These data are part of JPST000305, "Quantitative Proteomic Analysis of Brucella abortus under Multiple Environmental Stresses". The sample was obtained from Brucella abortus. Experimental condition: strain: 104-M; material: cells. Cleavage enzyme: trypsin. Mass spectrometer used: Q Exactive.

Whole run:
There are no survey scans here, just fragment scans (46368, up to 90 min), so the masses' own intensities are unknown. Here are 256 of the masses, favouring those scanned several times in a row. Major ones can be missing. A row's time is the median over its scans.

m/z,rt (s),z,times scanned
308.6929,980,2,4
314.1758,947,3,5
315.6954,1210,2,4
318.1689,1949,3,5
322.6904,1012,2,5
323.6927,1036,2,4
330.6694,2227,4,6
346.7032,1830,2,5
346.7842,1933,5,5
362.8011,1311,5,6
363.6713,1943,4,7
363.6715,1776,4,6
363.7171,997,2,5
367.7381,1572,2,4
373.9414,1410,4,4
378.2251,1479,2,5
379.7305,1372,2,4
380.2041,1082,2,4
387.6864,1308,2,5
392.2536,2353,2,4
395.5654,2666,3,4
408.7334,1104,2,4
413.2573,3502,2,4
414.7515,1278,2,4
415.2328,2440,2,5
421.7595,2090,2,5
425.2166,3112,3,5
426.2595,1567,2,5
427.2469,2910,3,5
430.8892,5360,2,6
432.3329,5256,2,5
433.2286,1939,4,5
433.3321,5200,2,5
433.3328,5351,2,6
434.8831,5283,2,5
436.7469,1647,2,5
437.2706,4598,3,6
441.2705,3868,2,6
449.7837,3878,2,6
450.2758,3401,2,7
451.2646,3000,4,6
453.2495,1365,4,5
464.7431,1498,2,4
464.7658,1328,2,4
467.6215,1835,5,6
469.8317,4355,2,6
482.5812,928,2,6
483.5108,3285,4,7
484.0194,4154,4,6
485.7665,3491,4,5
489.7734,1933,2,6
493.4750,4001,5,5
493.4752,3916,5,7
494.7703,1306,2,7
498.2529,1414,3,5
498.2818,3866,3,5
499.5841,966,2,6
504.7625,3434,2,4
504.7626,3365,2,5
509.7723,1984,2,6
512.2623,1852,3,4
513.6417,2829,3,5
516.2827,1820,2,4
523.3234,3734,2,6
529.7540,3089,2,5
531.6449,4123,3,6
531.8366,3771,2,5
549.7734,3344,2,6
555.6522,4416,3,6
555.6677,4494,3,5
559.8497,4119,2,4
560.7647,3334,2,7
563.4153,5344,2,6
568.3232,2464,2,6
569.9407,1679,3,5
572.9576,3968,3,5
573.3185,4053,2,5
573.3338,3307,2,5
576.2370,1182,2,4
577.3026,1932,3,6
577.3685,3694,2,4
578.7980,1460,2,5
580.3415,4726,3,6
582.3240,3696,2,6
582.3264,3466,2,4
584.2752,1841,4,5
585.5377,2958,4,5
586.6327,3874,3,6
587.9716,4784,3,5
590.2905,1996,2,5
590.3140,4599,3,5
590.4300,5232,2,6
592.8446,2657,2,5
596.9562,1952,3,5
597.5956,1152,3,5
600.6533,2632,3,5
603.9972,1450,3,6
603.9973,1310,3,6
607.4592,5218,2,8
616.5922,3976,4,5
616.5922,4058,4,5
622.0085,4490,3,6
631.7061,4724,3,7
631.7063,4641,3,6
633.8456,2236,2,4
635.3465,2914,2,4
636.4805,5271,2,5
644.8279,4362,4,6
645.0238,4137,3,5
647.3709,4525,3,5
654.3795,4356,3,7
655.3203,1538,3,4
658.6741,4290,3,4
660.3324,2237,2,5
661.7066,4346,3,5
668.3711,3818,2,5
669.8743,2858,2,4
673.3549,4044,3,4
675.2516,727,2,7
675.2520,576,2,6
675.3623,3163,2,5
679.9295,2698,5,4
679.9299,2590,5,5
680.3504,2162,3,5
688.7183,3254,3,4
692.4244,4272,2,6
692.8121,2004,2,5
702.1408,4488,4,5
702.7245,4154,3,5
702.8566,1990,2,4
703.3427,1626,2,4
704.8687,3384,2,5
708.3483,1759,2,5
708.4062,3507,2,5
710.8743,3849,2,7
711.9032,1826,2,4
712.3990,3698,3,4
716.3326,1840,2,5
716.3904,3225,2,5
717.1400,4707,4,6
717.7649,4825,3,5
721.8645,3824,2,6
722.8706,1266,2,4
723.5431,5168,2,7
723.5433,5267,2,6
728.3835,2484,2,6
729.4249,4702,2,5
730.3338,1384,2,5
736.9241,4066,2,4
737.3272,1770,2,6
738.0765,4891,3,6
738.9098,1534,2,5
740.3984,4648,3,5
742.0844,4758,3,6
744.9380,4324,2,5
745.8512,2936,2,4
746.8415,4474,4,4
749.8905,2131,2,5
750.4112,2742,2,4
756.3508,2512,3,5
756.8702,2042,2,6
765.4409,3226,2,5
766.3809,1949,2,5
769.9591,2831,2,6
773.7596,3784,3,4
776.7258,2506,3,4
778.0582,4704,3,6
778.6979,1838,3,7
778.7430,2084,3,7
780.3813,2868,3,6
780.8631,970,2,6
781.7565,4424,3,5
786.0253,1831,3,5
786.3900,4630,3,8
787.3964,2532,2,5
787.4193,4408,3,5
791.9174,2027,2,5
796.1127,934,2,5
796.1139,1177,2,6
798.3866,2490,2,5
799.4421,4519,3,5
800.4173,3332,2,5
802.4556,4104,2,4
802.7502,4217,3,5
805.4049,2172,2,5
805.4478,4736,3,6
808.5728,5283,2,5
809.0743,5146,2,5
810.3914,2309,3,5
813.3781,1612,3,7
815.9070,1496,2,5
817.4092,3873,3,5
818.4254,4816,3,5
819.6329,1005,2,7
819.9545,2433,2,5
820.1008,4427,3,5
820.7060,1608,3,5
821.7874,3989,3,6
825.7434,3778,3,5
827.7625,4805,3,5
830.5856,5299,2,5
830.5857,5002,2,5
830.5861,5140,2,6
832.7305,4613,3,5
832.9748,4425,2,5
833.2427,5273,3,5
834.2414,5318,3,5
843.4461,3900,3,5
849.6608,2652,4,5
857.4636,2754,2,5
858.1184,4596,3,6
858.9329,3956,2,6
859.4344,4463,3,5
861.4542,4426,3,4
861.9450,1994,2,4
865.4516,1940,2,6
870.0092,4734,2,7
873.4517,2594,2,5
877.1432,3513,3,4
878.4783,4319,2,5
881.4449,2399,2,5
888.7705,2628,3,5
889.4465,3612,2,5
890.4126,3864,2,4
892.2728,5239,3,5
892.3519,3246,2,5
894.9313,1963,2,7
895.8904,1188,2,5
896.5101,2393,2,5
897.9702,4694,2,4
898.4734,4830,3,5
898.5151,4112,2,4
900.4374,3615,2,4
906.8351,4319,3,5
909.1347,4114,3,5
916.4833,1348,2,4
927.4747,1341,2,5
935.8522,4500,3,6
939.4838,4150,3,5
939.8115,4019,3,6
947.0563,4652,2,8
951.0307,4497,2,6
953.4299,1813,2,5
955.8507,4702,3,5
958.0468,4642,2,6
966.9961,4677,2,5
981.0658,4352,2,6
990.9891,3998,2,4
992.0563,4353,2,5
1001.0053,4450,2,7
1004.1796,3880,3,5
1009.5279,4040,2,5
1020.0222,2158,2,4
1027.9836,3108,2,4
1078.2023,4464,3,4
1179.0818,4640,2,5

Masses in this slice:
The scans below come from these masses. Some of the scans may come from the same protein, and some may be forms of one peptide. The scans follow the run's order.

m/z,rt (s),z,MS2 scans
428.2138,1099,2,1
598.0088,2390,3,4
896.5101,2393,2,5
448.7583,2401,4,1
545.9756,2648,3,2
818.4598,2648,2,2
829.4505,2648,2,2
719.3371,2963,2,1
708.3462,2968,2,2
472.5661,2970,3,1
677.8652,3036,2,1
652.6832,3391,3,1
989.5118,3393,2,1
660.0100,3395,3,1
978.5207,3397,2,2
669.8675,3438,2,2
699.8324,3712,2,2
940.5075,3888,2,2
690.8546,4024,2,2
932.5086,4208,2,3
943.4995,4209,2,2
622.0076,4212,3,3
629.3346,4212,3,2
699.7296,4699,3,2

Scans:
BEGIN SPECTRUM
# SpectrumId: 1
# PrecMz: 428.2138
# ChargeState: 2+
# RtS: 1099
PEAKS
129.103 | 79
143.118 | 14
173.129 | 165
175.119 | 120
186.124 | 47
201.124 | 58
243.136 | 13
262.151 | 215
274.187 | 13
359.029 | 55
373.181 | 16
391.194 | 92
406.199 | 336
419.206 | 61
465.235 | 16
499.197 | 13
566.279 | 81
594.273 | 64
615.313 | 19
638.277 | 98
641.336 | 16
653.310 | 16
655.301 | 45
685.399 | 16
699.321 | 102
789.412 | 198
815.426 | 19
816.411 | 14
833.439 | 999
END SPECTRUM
Shortlist: {"TVLEESR with a sodium ion in place of a proton (+21.982 Da) (unlocalised)": "strong"}
Assignments: y1 (175.119); y2 (262.151); y3 (391.194); y5 (655.301); b2 (201.124); b4 (465.235); b5 (594.273); y3-H2O (373.181); y5-NH3 (638.277); a2 (173.129); a5 (566.279); precursor-H2O 2+ (419.206)

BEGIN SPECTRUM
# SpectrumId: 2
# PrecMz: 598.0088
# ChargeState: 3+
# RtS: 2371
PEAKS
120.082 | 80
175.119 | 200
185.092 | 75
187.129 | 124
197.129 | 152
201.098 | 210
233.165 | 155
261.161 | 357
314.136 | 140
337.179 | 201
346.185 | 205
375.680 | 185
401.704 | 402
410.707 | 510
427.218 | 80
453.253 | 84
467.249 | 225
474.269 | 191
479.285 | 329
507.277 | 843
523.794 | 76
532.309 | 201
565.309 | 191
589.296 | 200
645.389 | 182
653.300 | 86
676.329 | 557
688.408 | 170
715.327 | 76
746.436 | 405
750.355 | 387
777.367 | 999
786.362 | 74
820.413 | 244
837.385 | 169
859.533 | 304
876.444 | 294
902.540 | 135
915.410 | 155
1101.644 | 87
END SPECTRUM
Shortlist: {"RVNHPSEILTIGQTVK": "strong"}
Assignments: y5 (532.309); y6 (645.389); y7 (746.436); y8 (859.533); y10 (1101.644); b4 (507.277); b6 2+ (346.185); b7 (820.413); b7 2+ (410.707); b8 2+ (467.249); b9 2+ (523.794); b6-H2O 2+ (337.179); b7-H2O 2+ (401.704); b10-H2O 2+ (565.309); a4 (479.285); internal PS (185.092); internal PSE (314.136); internal PSEI (427.218)

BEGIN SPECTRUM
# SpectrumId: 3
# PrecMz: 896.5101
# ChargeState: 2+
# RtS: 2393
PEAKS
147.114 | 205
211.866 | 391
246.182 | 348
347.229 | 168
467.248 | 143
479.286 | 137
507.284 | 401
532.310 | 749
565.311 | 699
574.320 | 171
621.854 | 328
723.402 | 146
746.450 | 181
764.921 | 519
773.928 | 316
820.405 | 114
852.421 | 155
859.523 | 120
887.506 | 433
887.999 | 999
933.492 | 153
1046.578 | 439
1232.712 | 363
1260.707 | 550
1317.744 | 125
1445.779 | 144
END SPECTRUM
The same neutral mass as scan 2, in a different charge state and at about the same time. Shared peaks include that scan's b4, b7, b8 2+, y5, y7 and y8.
Shortlist: {"RVNHPSEILTIGQTVK": "very strong"}
Assignments: y1 (147.114); y2 (246.182); y3 (347.229); y5 (532.310); y7 (746.450); y8 (859.523); b4 (507.284); b7 (820.405); b8 (933.492); b8 2+ (467.248); b9 (1046.578); b10 2+ (574.320); b11 (1260.707); b12 (1317.744); b13 (1445.779); b13 2+ (723.402); b14 2+ (773.928); b10-H2O 2+ (565.311); b11-H2O 2+ (621.854); b14-H2O 2+ (764.921); a4 (479.286); a11 (1232.712); precursor-H2O 2+ (887.506); precursor-NH3 2+ (887.999)

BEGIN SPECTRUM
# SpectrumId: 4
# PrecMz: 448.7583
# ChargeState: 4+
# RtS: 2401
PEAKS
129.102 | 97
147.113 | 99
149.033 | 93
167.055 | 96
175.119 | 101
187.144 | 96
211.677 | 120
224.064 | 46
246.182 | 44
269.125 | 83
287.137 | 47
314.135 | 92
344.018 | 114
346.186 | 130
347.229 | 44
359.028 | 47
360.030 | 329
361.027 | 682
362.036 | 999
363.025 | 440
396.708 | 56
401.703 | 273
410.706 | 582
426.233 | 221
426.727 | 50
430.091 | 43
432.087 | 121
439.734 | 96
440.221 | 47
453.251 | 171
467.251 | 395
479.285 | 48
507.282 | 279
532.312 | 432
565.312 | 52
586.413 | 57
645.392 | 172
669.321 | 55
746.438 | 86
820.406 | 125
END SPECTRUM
Same neutral mass as scan 2, at another charge. Shared peaks include that scan's b4, b6 2+, b7, b7 2+, b8 2+, y5, y6 and y7.
Shortlist: {"RVNHPSEILTIGQTVK": "very strong"}
Assignments: y1 (147.113); y2 (246.182); y3 (347.229); y5 (532.312); y6 (645.392); y7 (746.438); b4 (507.282); b6 2+ (346.186); b7 (820.406); b7 2+ (410.706); b8 2+ (467.251); y1-H2O (129.102); b7-H2O 2+ (401.703); b10-H2O 2+ (565.312); a4 (479.285); internal GQT-H2O (269.125); internal GQT (287.137); internal PSE (314.135)

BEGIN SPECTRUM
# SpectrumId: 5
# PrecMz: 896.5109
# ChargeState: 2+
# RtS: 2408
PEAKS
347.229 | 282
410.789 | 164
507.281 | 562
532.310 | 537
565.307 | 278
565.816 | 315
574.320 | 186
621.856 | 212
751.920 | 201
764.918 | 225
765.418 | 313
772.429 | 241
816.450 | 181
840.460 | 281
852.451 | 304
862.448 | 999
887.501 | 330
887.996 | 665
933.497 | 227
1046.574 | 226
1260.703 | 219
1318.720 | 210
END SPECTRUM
Same precursor as scan 3 and at about the same time. Recurring here: that scan's b4, b8, b9, b10 2+, b11, y3 and y5.
Shortlist: {"RVNHPSEILTIGQTVK": "strong"}
Assignments: y3 (347.229); y5 (532.310); b4 (507.281); b8 (933.497); b9 (1046.574); b10 2+ (574.320); b11 (1260.703); b10-H2O 2+ (565.307); b11-H2O 2+ (621.856); b14-H2O 2+ (764.918); b14-NH3 2+ (765.418); precursor-H2O 2+ (887.501); precursor-NH3 2+ (887.996)

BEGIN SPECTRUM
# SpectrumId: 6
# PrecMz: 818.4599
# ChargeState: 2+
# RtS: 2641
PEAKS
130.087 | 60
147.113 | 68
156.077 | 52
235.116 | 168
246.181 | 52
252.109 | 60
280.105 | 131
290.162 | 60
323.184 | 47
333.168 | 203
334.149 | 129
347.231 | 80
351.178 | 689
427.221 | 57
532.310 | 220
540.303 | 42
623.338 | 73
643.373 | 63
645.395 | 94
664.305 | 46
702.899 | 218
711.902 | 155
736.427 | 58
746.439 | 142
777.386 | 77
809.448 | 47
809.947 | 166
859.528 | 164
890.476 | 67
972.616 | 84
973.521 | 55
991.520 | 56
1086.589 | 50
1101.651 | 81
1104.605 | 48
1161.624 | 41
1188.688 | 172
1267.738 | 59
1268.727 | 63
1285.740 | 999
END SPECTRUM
Against scan 4, the neutral mass is about 156.10 Da lighter. Recurring here: scan 4's y1, y2, y3, y5, y6 and y7. Moved by the same mass: scan 4's b4 to 351.178 (b3 here), b7 to 664.305 (b6 here).
Shortlist: {"VNHPSEILTIGQTVK": "very strong"}
Assignments: y1 (147.113); y2 (246.181); y3 (347.231); y5 (532.310); y6 (645.395); y7 (746.439); y8 (859.528); y9 (972.616); y10 (1101.651); y11 (1188.688); y12 (1285.740); y12 2+ (643.373); y13 2+ (711.902); b3 (351.178); b6 (664.305); b7 (777.386); b8 (890.476); b9 (991.520); b10 (1104.605); b11 (1161.624); y1-NH3 (130.087); y12-H2O (1267.738); y12-NH3 (1268.727); y13-H2O 2+ (702.899); b3-H2O (333.168); b3-NH3 (334.149); b9-H2O (973.521); b10-H2O (1086.589); a3 (323.184); precursor-H2O 2+ (809.448); precursor-NH3 2+ (809.947); internal NH (252.109); internal PSEI (427.221); internal PSEIL (540.303)

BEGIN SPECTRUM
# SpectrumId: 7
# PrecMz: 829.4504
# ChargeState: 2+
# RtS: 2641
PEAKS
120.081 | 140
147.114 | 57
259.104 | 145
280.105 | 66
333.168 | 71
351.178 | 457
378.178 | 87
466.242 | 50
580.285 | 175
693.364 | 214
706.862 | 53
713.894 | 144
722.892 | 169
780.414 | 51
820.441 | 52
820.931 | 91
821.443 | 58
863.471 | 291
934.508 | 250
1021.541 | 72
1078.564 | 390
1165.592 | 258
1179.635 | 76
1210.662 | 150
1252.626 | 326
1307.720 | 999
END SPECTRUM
Shortlist: {"VNHPSEILTIGQTVK and a sodium ion in place of a proton (+21.982 Da), position not fixed by the fragments": "weak"}
Assignments: y1 (147.114); y11 (1210.662); y12 (1307.720); y13 2+ (722.892); b3 (351.178); b13 2+ (706.862); y13-H2O 2+ (713.894); b3-H2O (333.168); b11-H2O (1165.592); precursor-H2O 2+ (820.441); precursor-NH3 2+ (820.931)

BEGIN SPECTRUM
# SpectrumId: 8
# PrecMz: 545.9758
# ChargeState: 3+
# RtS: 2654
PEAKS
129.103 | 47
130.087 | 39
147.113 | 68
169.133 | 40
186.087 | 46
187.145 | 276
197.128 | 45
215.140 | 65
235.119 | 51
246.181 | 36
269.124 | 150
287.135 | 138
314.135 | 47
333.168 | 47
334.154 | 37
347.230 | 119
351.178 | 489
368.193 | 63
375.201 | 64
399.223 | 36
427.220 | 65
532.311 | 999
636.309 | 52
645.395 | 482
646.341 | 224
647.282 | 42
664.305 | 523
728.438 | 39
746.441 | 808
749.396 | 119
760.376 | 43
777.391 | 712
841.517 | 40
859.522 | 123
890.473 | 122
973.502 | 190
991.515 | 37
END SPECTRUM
The same neutral mass as scan 6, in a different charge state and at about the same time. Recurring here: scan 6's b9, y1, y2, y3, y5, y6, y7 and y8.
Shortlist: {"VNHPSEILTIGQTVK": "very strong"}
Assignments: y1 (147.113); y2 (246.181); y3 (347.230); y5 (532.311); y6 (645.395); y7 (746.441); y8 (859.522); b3 (351.178); b6 (664.305); b7 (777.391); b8 (890.473); b9 (991.515); y1-H2O (129.103); y1-NH3 (130.087); y7-H2O (728.438); y8-H2O (841.517); b3-H2O (333.168); b3-NH3 (334.154); b6-NH3 (647.282); b9-H2O (973.502); a6 (636.309); a7 (749.396); internal GQ (186.087); internal LT-CO (187.145); internal LT-H2O (197.128); internal LT (215.140); internal HP (235.119); internal GQT-H2O (269.124); internal GQT (287.135); internal PSE (314.135); internal PSEI (427.220)

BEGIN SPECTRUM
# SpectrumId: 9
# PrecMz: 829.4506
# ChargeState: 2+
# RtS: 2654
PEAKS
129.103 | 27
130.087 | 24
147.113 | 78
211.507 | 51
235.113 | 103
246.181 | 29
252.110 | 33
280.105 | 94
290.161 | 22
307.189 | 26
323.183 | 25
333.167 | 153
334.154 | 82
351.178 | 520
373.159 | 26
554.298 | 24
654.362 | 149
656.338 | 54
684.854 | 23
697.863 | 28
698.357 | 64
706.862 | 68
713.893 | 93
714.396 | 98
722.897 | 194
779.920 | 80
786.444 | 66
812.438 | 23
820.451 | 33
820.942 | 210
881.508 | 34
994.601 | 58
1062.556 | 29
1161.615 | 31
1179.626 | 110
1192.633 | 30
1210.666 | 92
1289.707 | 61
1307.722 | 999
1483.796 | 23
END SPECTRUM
Shortlist: unidentified

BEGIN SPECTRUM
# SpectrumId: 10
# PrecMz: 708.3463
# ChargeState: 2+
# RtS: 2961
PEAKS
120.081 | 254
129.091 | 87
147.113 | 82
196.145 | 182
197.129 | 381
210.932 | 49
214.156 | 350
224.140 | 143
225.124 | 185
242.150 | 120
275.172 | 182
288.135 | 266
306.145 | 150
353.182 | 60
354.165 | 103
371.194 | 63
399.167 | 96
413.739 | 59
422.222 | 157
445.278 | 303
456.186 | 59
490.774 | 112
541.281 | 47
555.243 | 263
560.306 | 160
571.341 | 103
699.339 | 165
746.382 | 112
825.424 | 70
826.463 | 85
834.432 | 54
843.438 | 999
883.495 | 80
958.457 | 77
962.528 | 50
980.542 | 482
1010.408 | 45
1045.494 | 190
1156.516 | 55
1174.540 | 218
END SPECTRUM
Shortlist: {"QLESDPWDGIGAK": "very strong"}
Assignments: y1 (147.113); y3 (275.172); y5 (445.278); y6 (560.306); y7 (746.382); y8 (843.438); y8 2+ (422.222); y9 (958.457); y10 (1045.494); y11 (1174.540); b2 (242.150); b3 (371.194); y8-H2O (825.424); b2-H2O (224.140); b2-NH3 (225.124); b3-H2O (353.182); b3-NH3 (354.165); b5-H2O (555.243); a2 (214.156); precursor-H2O 2+ (699.339); internal DPW (399.167); internal PWDG (456.186)
Probable co-eluting peptide: ASFMPGPGTPVIDK, 2+, precursor 708.87. Ions: b3 (306.145); y8 (826.463); y9 (883.495); y10 (980.542)

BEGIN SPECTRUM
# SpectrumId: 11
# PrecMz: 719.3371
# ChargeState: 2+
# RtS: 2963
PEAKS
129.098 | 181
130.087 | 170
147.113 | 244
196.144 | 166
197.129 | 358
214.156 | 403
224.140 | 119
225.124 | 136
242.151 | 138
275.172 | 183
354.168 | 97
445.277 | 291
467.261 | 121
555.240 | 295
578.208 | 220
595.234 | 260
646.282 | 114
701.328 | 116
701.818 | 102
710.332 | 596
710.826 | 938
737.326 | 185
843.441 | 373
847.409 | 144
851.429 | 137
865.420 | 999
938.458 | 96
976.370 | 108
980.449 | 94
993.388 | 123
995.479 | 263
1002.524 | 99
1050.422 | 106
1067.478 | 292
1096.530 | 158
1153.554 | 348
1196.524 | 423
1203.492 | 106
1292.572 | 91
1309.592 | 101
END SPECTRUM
Compared with scan 10, the neutral mass is about 21.98 Da heavier. The peaks in common include scan 10's b2, y1, y3, y5 and y8. Shifted by that mass: that scan's y9 to 980.449, y10 to 1067.478, y11 to 1196.524.
Shortlist: {"QLESDPWDGIGAK with a sodium ion in place of a proton (+21.982 Da); the site is not settled": "strong"}
Assignments: y1 (147.113); y3 (275.172); y5 (445.277); y8 (843.441); y9 (980.449); y10 (1067.478); y11 (1196.524); b2 (242.151); b5 (595.234); b8 (993.388); b9 (1050.422); y1-NH3 (130.087); y12-NH3 (1292.572); b2-H2O (224.140); b2-NH3 (225.124); b3-NH3 (354.168); b5-NH3 (578.208); b8-NH3 (976.370); b11-NH3 (1203.492); a2 (214.156); precursor-H2O 2+ (710.332); precursor-NH3 2+ (710.826)

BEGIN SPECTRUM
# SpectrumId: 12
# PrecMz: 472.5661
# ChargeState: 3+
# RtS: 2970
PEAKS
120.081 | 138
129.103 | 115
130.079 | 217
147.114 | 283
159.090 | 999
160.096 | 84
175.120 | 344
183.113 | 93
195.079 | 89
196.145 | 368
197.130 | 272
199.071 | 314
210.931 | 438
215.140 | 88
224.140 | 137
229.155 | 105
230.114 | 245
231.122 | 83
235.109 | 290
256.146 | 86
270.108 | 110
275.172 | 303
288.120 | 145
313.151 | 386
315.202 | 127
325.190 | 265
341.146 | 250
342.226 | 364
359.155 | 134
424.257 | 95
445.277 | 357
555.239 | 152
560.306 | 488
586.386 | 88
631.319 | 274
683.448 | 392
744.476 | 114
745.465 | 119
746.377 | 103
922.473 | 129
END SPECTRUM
The same neutral mass as scan 10, at another charge and at about the same time. Shared peaks include that scan's y1, y3, y5, y6 and y7.
Shortlist: {"QLESDPWDGIGAK": "strong"}
Assignments: y1 (147.114); y3 (275.172); y5 (445.277); y6 (560.306); y7 (746.377); y1-H2O (129.103); b2-H2O (224.140); b5-H2O (555.239); imm W (159.090)

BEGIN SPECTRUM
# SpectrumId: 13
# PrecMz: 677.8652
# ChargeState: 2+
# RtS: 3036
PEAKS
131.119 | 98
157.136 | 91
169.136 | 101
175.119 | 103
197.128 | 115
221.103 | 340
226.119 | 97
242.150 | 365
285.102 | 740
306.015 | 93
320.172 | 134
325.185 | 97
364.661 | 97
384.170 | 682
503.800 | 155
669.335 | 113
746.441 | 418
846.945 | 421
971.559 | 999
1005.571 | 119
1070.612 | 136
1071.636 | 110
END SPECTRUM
Shortlist: {"M[+15.9949]HVPQPFEILK": "moderate"}
Assignments: y6 (746.441); y8 (971.559); y9 (1070.612); b2 (285.102); b3 (384.170); b2-CH4SO (221.103); b3-CH4SO (320.172); internal VP-CO (169.136); internal VP (197.128); internal PQ (226.119); internal VPQ (325.185)

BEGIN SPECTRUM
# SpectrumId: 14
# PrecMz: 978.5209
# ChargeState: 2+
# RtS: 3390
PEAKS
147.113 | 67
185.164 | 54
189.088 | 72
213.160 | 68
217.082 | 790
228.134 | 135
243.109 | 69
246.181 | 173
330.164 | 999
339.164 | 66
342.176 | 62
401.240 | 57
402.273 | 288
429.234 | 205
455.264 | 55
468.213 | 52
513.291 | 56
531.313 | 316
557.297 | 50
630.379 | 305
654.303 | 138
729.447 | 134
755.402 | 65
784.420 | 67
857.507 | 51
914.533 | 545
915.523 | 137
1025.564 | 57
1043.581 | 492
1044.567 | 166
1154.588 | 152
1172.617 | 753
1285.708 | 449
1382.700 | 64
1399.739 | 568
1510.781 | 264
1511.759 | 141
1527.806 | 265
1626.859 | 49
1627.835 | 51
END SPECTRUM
Shortlist: {"SEIVQNLEEGQVVEGVVK": "very strong"}
Assignments: y1 (147.113); y2 (246.181); y4 (402.273); y5 (531.313); y6 (630.379); y7 (729.447); y8 (857.507); y9 (914.533); y10 (1043.581); y11 (1172.617); y12 (1285.708); y13 (1399.739); y14 (1527.806); y15 (1626.859); b2 (217.082); b3 (330.164); b4 (429.234); b5 (557.297); b7 (784.420); y10-H2O (1025.564); y10-H2O 2+ (513.291); y11-H2O (1154.588); y13-NH3 (1382.700); y14-NH3 (1510.781); y14-H2O 2+ (755.402); b6-NH3 (654.303); a2 (189.088); a4 (401.240); internal IV-CO (185.164); internal IV (213.160); internal VQ (228.134); internal QN (243.109); internal VQN (342.176); internal IVQN (455.264)

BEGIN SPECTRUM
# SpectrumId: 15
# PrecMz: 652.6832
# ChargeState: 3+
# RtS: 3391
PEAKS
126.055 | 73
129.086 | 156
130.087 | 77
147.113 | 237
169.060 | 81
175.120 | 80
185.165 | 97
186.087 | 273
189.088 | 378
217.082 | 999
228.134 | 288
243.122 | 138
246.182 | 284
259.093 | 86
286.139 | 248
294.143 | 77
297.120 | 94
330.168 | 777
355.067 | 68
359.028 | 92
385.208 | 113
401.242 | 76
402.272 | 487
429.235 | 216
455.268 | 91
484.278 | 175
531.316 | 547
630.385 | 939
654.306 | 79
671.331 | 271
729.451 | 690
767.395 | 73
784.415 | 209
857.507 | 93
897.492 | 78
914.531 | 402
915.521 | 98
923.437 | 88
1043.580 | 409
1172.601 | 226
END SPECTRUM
The same neutral mass as scan 14, at another charge and at about the same time. The peaks in common include scan 14's y4, y5, y6, y7, y8, y9, y10 and y11.
Shortlist: {"SEIVQNLEEGQVVEGVVK": "very strong"}
Assignments: y1 (147.113); y2 (246.182); y4 (402.272); y5 (531.316); y6 (630.385); y7 (729.451); y8 (857.507); y9 (914.531); y10 (1043.580); y11 (1172.601); b2 (217.082); b3 (330.168); b4 (429.235); b6 (671.331); b7 (784.415); y1-NH3 (130.087); y9-NH3 (897.492); b6-NH3 (654.306); b7-NH3 (767.395); a2 (189.088); a4 (401.242); internal GQ (186.087); internal VQ (228.134); internal EE (259.093); internal VEG (286.139); internal VVEG (385.208)

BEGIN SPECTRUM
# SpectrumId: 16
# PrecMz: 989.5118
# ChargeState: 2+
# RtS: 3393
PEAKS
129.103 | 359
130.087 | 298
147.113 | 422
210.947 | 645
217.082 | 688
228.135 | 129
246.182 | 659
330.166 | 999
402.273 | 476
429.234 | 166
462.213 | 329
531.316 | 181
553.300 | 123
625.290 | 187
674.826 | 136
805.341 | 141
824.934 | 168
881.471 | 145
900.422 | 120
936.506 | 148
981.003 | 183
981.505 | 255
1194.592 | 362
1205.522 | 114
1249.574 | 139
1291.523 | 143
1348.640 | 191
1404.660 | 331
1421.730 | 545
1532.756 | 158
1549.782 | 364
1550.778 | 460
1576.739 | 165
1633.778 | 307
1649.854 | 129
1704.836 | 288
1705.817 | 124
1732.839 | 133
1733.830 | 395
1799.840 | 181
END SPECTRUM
Relative to scan 15, this peptide measures about 21.98 Da heavier. The peaks in common include scan 15's b2, b3, b4, y1, y2, y4 and y5. Moved by the same mass: that scan's y11 to 1194.592.
Shortlist: {"SEIVQNLEEGQVVEGVVK + a sodium ion in place of a proton (+21.982 Da) (site open)": "strong"}
Assignments: y1 (147.113); y2 (246.182); y4 (402.273); y5 (531.316); y11 (1194.592); y13 (1421.730); y14 (1549.782); y15 2+ (824.934); y16 2+ (881.471); b2 (217.082); b3 (330.166); b4 (429.234); b11 (1249.574); b12 (1348.640); b14 (1576.739); b15 (1633.778); b16 (1732.839); y1-H2O (129.103); y1-NH3 (130.087); y14-NH3 (1532.756); a16 (1704.836); precursor-NH3 2+ (981.003); internal VQ (228.135); precursor-NH3 2+ isotope (981.505); y14 isotope (1550.778)

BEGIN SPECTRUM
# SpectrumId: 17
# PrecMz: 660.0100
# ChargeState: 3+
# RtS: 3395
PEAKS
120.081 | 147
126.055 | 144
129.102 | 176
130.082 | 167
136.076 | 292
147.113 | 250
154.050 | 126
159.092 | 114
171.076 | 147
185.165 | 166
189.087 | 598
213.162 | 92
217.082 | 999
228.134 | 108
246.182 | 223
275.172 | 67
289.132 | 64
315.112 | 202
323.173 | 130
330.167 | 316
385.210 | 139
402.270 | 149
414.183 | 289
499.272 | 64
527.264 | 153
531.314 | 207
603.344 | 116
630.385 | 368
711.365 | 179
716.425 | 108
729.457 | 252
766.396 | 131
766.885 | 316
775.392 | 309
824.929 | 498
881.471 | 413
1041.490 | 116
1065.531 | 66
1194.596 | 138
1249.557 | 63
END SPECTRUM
The same neutral mass as scan 16, at another charge and at about the same time. Recurring here: scan 16's b11, y1, y2, y4, y5, y11, y15 2+ and y16 2+.
Shortlist: {"SEIVQNLEEGQVVEGVVK with a sodium ion in place of a proton (+21.982 Da) (unlocalised)": "strong"}
Assignments: y1 (147.113); y2 (246.182); y4 (402.270); y5 (531.314); y6 (630.385); y7 (729.457); y11 (1194.596); y13 2+ (711.365); y14 2+ (775.392); y15 2+ (824.929); y16 2+ (881.471); b2 (217.082); b3 (330.167); b11 (1249.557); y1-H2O (129.102); y14-NH3 2+ (766.885); a2 (189.087); internal VQ (228.134); internal VVEG (385.210)

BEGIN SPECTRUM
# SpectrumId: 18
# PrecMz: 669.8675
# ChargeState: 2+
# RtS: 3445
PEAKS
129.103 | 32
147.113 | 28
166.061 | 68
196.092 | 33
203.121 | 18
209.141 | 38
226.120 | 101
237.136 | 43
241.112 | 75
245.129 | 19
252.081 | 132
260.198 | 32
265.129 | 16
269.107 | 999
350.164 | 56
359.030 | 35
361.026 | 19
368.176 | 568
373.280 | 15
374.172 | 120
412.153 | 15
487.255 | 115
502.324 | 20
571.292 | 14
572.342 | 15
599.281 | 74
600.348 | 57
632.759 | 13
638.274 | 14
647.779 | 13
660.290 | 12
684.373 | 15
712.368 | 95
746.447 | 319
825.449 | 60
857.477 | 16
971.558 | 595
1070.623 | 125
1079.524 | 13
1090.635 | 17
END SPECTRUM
Shortlist: {"MHVPQPFEILK": "very strong"}
Assignments: y1 (147.113); y2 (260.198); y3 (373.280); y4 (502.324); y6 (746.447); y8 (971.558); y9 (1070.623); b2 (269.107); b3 (368.176); b9 (1079.524); y1-H2O (129.103); y7-NH3 (857.477); b3-H2O (350.164); a2 (241.112); internal HV-CO (209.141); internal PQ (226.120); internal HV (237.136); internal PF (245.129); internal PFE (374.172); internal PFEI (487.255); internal PQPFE (599.281); internal PQPFEI (712.368)

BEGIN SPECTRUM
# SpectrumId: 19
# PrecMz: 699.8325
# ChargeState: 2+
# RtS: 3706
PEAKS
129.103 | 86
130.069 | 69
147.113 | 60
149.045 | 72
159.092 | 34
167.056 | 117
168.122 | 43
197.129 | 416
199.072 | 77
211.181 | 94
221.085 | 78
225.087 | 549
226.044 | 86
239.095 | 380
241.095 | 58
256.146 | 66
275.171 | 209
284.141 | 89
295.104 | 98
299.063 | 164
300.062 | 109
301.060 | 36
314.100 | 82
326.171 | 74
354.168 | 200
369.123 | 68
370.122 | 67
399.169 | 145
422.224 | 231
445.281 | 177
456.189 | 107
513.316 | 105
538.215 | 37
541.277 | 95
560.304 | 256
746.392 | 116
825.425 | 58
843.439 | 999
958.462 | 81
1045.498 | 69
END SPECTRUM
Compared with scan 12, this peptide measures about 17.03 Da lighter. Recurring here: that scan's y1, y3, y5, y6 and y7.
Shortlist: {"[-17.0265]-QLESDPWDGIGAK": "very strong"}
Assignments: y1 (147.113); y3 (275.171); y5 (445.281); y6 (560.304); y7 (746.392); y8 (843.439); y8 2+ (422.224); y9 (958.462); y10 (1045.498); b3 (354.168); y1-H2O (129.103); y8-H2O (825.425); b5-H2O (538.215); a2 (197.129); a3 (326.171); internal PW-CO (256.146); internal PW (284.141); internal DPW (399.169); internal PWDG (456.189); imm W (159.092)

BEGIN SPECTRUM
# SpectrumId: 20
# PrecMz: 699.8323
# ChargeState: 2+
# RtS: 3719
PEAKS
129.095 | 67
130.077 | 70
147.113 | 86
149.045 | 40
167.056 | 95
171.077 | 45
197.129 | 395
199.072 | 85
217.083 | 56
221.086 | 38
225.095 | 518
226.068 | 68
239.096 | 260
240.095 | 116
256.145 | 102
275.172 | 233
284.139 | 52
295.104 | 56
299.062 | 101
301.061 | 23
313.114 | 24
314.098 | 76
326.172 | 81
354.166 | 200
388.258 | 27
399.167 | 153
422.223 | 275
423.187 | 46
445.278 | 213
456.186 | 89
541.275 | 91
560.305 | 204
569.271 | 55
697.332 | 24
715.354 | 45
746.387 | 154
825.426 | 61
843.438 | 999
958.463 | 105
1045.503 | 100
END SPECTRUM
The same precursor as scan 19 and at about the same time. Recurring here: that scan's y3, y5, y6, y7, y8, y8 2+, y9 and y10.
Shortlist: {"[-17.0265]-QLESDPWDGIGAK": "very strong"}
Assignments: y1 (147.113); y3 (275.172); y4 (388.258); y5 (445.278); y6 (560.305); y7 (746.387); y8 (843.438); y8 2+ (422.223); y9 (958.463); y10 (1045.503); b3 (354.166); y8-H2O (825.426); b4-H2O (423.187); a2 (197.129); a3 (326.172); internal ES-H2O (199.072); internal ES (217.083); internal PW-CO (256.145); internal PW (284.139); internal DPW (399.167); internal PWDG (456.186); internal PWDGI (569.271)

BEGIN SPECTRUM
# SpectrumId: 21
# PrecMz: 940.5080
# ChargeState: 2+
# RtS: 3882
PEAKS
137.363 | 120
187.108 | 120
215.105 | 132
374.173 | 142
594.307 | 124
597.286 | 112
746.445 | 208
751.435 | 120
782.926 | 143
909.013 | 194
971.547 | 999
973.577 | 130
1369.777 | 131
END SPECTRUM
Shortlist: {"DVTPLM[+15.9949]HVPQPFEILK": "strong"}
Assignments: y6 (746.445); y8 (971.547); y13 2+ (782.926); b2 (215.105); a2 (187.108); internal PFE (374.173); internal PLM[+15.9949]HV (594.307)

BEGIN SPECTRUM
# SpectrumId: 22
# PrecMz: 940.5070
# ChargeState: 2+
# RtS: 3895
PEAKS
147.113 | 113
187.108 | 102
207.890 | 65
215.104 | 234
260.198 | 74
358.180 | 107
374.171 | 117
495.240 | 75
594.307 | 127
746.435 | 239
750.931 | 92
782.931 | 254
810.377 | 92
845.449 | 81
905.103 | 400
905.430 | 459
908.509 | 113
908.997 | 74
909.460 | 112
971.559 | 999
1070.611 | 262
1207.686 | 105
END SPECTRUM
The same precursor as scan 21 and at about the same time. Shared peaks include that scan's b2, y6, y8 and y13 2+.
Shortlist: {"DVTPLM[+15.9949]HVPQPFEILK": "very strong"}
Assignments: y1 (147.113); y2 (260.198); y6 (746.435); y8 (971.559); y9 (1070.611); y10 (1207.686); y13 2+ (782.931); b2 (215.104); b7 (810.377); b8 (909.460); y13-CH4SO 2+ (750.931); b8-CH4SO (845.449); a2 (187.108); precursor-CH4SO 2+ (908.509); internal PLM[+15.9949] (358.180); internal PFE (374.171); internal PLM[+15.9949]H (495.240); internal PLM[+15.9949]HV (594.307)

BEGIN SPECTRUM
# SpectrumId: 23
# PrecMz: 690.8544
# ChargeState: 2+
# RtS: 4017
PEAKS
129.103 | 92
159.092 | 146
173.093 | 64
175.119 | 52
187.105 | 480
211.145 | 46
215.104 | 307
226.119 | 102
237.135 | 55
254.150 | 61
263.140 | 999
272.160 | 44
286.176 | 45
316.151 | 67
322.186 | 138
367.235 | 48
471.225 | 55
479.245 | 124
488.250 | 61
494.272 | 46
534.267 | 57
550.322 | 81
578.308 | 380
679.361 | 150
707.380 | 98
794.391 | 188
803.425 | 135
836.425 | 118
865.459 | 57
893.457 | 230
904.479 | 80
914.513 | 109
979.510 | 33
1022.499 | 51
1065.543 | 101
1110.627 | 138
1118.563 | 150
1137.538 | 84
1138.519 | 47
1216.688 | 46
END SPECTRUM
Shortlist: {"DVTPLMHVPQPF": "moderate"}
Assignments: y2 (263.140); y4 (488.250); y9 (1065.543); b2 (215.104); b3 (316.151); b7 (794.391); b8 (893.457); b10 (1118.563); y4-NH3 (471.225); a2 (187.105); a8 (865.459); internal PL (211.145); internal PQ (226.119); internal HV (237.135); internal PLMH (479.245)

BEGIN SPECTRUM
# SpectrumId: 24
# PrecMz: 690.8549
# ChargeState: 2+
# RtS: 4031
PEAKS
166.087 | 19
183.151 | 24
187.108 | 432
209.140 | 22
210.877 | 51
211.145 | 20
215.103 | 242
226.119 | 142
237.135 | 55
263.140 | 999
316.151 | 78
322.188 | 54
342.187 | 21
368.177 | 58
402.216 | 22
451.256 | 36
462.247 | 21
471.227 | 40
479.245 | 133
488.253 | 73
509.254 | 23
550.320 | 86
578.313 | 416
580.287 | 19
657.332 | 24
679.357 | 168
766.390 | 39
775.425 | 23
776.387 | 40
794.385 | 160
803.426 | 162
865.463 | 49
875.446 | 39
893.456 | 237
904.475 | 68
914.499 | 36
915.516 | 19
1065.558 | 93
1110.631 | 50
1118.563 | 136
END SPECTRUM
Shortlist: {"DVTPLMHVPQPF": "very strong"}
Assignments: y1 (166.087); y2 (263.140); y4 (488.253); y9 (1065.558); b2 (215.103); b3 (316.151); b6 (657.332); b7 (794.385); b8 (893.456); b10 (1118.563); y4-NH3 (471.227); b8-H2O (875.446); a2 (187.108); a7 (766.390); a8 (865.463); internal PL-CO (183.151); internal HV-CO (209.140); internal PL (211.145); internal PQ (226.119); internal HV (237.135); internal PLM (342.187); internal MHV (368.177); internal HVPQ (462.247); internal PLMH (479.245); internal PLMHV (578.313)

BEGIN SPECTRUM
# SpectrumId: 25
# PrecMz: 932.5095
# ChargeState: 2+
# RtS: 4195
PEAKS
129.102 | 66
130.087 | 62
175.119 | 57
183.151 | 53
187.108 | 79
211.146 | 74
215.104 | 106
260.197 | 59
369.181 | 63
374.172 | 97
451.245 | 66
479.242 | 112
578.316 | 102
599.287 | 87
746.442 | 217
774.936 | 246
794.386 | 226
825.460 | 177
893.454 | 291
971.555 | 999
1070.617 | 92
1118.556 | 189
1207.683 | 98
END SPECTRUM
Against scan 22, the neutral mass is about 15.99 Da lighter. Recurring here: that scan's b2, y2, y6, y8, y9 and y10. Shifted by that mass, divided by the ion's charge: scan 22's b7 to 794.386, b8 to 893.454, y13 2+ to 774.936.
Shortlist: {"DVTPLMHVPQPFEILK": "strong"}
Assignments: y2 (260.197); y6 (746.442); y8 (971.555); y9 (1070.617); y10 (1207.683); y13 2+ (774.936); y14 2+ (825.460); b2 (215.104); b7 (794.386); b8 (893.454); b10 (1118.556); y1-H2O (129.102); y1-NH3 (130.087); a2 (187.108); internal PL-CO (183.151); internal PL (211.146); internal PFE (374.172); internal PLMH (479.242); internal PLMHV (578.316)

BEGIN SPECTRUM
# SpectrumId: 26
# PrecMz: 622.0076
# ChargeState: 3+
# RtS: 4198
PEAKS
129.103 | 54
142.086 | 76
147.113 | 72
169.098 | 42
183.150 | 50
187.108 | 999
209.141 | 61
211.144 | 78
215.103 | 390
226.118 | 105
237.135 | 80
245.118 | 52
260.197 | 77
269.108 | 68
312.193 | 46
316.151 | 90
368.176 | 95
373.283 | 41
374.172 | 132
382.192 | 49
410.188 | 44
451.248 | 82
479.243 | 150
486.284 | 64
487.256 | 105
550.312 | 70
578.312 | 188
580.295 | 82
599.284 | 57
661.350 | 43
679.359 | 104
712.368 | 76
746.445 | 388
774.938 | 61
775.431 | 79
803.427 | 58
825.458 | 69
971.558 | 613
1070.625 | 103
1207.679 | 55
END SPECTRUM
The same neutral mass as scan 25, at another charge and at about the same time. Recurring here: scan 25's b2, y2, y6, y8, y9, y10, y13 2+ and y14 2+.
Shortlist: {"DVTPLMHVPQPFEILK": "very strong"}
Assignments: y1 (147.113); y2 (260.197); y3 (373.283); y6 (746.445); y8 (971.558); y8 2+ (486.284); y9 (1070.625); y10 (1207.679); y13 2+ (774.938); y14 2+ (825.458); b2 (215.103); b3 (316.151); y1-H2O (129.103); y11-NH3 2+ (661.350); a2 (187.108); internal PL-CO (183.150); internal HV-CO (209.141); internal PL (211.144); internal PQ (226.118); internal HV (237.135); internal MH (269.108); internal TPL (312.193); internal MHV (368.176); internal PFE (374.172); internal LMH (382.192); internal PLMH (479.243); internal PFEI (487.256); internal PLMHV (578.312); internal PQPFE (599.284); internal PQPFEI (712.368)

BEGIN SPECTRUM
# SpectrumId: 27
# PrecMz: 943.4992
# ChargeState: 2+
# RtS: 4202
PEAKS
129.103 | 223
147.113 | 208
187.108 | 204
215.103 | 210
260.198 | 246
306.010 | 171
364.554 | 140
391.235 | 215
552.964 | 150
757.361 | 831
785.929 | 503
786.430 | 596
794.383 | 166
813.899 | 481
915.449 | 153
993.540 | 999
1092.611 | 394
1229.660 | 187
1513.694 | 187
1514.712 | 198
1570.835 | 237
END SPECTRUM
Against scan 25, this peptide measures about 21.98 Da heavier. The peaks in common include that scan's b2, b7 and y2. Shifted by that mass, divided by the ion's charge: scan 25's y8 to 993.540, y9 to 1092.611, y10 to 1229.660, y13 2+ to 785.929.
Shortlist: {"DVTPLMHVPQPFEILK, carrying a sodium ion in place of a proton (+21.982 Da) at an undetermined site": "strong"}
Assignments: y1 (147.113); y2 (260.198); y8 (993.540); y9 (1092.611); y10 (1229.660); y13 (1570.835); y13 2+ (785.929); b2 (215.103); b7 (794.383); b13 (1513.694); b13 2+ (757.361); b14 2+ (813.899); y1-H2O (129.103); a2 (187.108); y13 2+ isotope (786.430)

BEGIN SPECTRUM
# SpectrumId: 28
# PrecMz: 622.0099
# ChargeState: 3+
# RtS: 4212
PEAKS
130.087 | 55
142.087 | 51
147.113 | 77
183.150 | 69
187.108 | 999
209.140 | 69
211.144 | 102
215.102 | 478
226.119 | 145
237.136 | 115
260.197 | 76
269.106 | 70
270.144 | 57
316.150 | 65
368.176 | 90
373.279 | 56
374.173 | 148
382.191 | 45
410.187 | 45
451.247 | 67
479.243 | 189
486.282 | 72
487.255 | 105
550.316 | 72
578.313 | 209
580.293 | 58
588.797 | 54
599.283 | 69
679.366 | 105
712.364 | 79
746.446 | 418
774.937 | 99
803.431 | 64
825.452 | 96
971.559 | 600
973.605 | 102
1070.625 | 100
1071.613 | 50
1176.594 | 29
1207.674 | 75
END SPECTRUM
Same neutral mass as scan 25, in a different charge state and at about the same time. Recurring here: scan 25's b2, y2, y6, y8, y9, y10, y13 2+ and y14 2+.
Shortlist: {"DVTPLMHVPQPFEILK": "very strong"}
Assignments: y1 (147.113); y2 (260.197); y3 (373.279); y6 (746.446); y8 (971.559); y8 2+ (486.282); y9 (1070.625); y10 (1207.674); y13 2+ (774.937); y14 2+ (825.452); b2 (215.102); b3 (316.150); y1-NH3 (130.087); a2 (187.108); internal PL-CO (183.150); internal HV-CO (209.140); internal PL (211.144); internal PQ (226.119); internal HV (237.136); internal MH (269.106); internal MHV (368.176); internal PFE (374.173); internal LMH (382.191); internal PLMH (479.243); internal PFEI (487.255); internal PLMHV (578.313); internal PQPFE (599.283); internal PQPFEI (712.364)

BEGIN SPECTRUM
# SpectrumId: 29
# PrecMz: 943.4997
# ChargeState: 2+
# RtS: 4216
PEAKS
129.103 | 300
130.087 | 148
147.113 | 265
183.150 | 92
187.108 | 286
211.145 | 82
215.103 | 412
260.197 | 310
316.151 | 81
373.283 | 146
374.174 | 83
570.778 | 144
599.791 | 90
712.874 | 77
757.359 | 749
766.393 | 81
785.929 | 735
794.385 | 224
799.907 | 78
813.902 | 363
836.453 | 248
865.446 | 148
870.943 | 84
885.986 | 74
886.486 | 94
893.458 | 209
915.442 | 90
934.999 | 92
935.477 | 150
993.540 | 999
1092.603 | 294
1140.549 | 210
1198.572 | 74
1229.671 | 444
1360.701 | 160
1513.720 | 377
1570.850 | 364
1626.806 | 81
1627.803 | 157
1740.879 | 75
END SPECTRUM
Same neutral mass and time as scan 27, whose b13 2+, b14 2+, y2, y8, y9, y10, y13 and y13 2+ are here too. So this is probably the same peptide, though this scan can't settle it alone.
Shortlist: unidentified

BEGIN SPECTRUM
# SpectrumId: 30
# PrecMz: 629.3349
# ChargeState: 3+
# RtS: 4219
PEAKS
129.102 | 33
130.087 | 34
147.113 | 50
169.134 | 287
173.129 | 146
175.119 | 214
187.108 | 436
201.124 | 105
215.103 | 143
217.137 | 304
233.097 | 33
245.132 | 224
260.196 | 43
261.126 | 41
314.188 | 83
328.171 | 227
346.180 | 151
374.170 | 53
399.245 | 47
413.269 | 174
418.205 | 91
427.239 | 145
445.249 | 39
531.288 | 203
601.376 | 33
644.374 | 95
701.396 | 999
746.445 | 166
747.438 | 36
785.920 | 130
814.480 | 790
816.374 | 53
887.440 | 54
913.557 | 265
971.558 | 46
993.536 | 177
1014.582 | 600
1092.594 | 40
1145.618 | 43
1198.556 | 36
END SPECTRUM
Shortlist: {"DVTPLMHVPQPFEILK, carrying a sodium ion in place of a proton (+21.982 Da) at an undetermined site": "weak"}
Assignments: y1 (147.113); y2 (260.196); y8 (993.536); y9 (1092.594); y13 2+ (785.920); b2 (215.103); y1-H2O (129.102); y1-NH3 (130.087); a2 (187.108)

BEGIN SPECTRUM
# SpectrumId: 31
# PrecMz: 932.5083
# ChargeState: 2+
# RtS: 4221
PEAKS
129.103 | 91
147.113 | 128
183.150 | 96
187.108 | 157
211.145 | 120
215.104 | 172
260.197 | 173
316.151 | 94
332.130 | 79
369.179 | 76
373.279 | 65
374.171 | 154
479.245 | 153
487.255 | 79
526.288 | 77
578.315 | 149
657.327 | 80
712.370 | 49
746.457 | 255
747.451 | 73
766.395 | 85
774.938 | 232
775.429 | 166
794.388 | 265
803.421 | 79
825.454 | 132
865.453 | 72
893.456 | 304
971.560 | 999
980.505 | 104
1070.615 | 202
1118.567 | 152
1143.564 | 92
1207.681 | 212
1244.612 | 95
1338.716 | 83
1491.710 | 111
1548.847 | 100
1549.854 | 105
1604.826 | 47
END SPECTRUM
The same neutral mass as scan 26, at another charge and at about the same time. Shared peaks include that scan's y2, y3, y6, y8, y9, y10, y13 2+ and y14 2+.
Shortlist: {"DVTPLMHVPQPFEILK": "very strong"}
Assignments: y1 (147.113); y2 (260.197); y3 (373.279); y6 (746.457); y8 (971.560); y9 (1070.615); y10 (1207.681); y11 (1338.716); y13 (1548.847); y13 2+ (774.938); y14 2+ (825.454); b2 (215.104); b3 (316.151); b5 (526.288); b6 (657.327); b7 (794.388); b8 (893.456); b10 (1118.567); b13 (1491.710); b14 (1604.826); y1-H2O (129.103); a2 (187.108); a7 (766.395); internal PL-CO (183.150); internal PL (211.145); internal PFE (374.171); internal PLMH (479.245); internal PFEI (487.255); internal PLMHV (578.315); internal PQPFEI (712.370); y13 isotope (1549.854)

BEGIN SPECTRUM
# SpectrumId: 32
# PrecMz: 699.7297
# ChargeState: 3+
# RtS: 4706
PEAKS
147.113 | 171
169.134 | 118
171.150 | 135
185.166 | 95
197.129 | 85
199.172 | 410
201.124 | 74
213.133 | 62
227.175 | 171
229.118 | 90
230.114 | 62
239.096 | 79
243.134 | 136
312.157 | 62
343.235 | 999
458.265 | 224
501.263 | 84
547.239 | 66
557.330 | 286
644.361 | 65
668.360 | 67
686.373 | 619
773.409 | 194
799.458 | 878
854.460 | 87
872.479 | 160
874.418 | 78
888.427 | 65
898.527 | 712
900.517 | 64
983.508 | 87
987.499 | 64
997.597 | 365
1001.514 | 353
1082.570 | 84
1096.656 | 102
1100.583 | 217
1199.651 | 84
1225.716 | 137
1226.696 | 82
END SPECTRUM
Shortlist: {"ILSTTQEVEVVVLEVDPVK": "very strong"}
Assignments: y1 (147.113); y3 (343.235); y4 (458.265); y5 (557.330); y6 (686.373); y7 (799.458); y8 (898.527); y9 (997.597); y10 (1096.656); y11 (1225.716); b2 (227.175); b6 (644.361); b7 (773.409); b8 (872.479); b9 (1001.514); b10 (1100.583); b11 (1199.651); y6-H2O (668.360); b8-H2O (854.460); b9-H2O (983.508); b10-H2O (1082.570); internal PV-CO (169.134); internal PV (197.129); internal LS (201.124); internal EV (229.118); internal TQ (230.114); internal LE (243.134); internal VDP (312.157)

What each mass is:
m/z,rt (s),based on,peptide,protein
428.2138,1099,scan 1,"TVLEESR and a sodium ion in place of a proton (+21.982 Da), position not fixed by the fragments",rpsA
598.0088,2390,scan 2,RVNHPSEILTIGQTVK,rpsA
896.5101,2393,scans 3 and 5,RVNHPSEILTIGQTVK,rpsA
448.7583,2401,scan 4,RVNHPSEILTIGQTVK,rpsA
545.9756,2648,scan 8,VNHPSEILTIGQTVK,rpsA
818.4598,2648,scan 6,VNHPSEILTIGQTVK,rpsA
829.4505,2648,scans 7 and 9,"VNHPSEILTIGQTVK, carrying a sodium ion in place of a proton (+21.982 Da) at an undetermined site (only a guess)","rpsA, if the peptide is right"
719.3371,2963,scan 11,"QLESDPWDGIGAK, carrying a sodium ion in place of a proton (+21.982 Da) at an undetermined site",rpsA
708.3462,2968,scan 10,QLESDPWDGIGAK,rpsA
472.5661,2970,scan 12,QLESDPWDGIGAK,rpsA
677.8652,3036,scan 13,M[+15.9949]HVPQPFEILK (uncertain),"rpsA, if the peptide is right"
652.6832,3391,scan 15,SEIVQNLEEGQVVEGVVK,rpsA
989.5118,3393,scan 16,"SEIVQNLEEGQVVEGVVK and a sodium ion in place of a proton (+21.982 Da), position not fixed by the fragments",rpsA
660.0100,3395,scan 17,"SEIVQNLEEGQVVEGVVK plus a sodium ion in place of a proton (+21.982 Da), site not determined",rpsA
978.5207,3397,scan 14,SEIVQNLEEGQVVEGVVK,rpsA
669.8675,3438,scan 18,MHVPQPFEILK,rpsA
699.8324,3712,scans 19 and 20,[-17.0265]-QLESDPWDGIGAK,rpsA
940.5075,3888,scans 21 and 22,DVTPLM[+15.9949]HVPQPFEILK,rpsA
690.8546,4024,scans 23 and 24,DVTPLMHVPQPF,rpsA
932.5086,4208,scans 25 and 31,DVTPLMHVPQPFEILK,rpsA
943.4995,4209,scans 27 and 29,DVTPLMHVPQPFEILK with a sodium ion in place of a proton (+21.982 Da); the site is not settled,rpsA
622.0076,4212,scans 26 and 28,DVTPLMHVPQPFEILK,rpsA
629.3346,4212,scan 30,DVTPLMHVPQPFEILK + a sodium ion in place of a proton (+21.982 Da) (site open) (only a guess),"rpsA, if the peptide is right"
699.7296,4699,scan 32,ILSTTQEVEVVVLEVDPVK,rpsA

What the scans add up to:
- Scans 1, 2, 3, 4, 5, 6, 8, 10, 11, 12, 14, 15, 16, 17, 18, 19, 20, 21, 22, 24, 25, 26, 27, 28, 31 and 32: 9 peptides of 30S ribosomal protein S1 (rpsA, Q57FY6). These scans cover residues 149-164, 178-184, 189-206, 233-248, 267-279 and 327-345 of its 566 residues. Scans 7, 13, 23 and 30 may belong here too.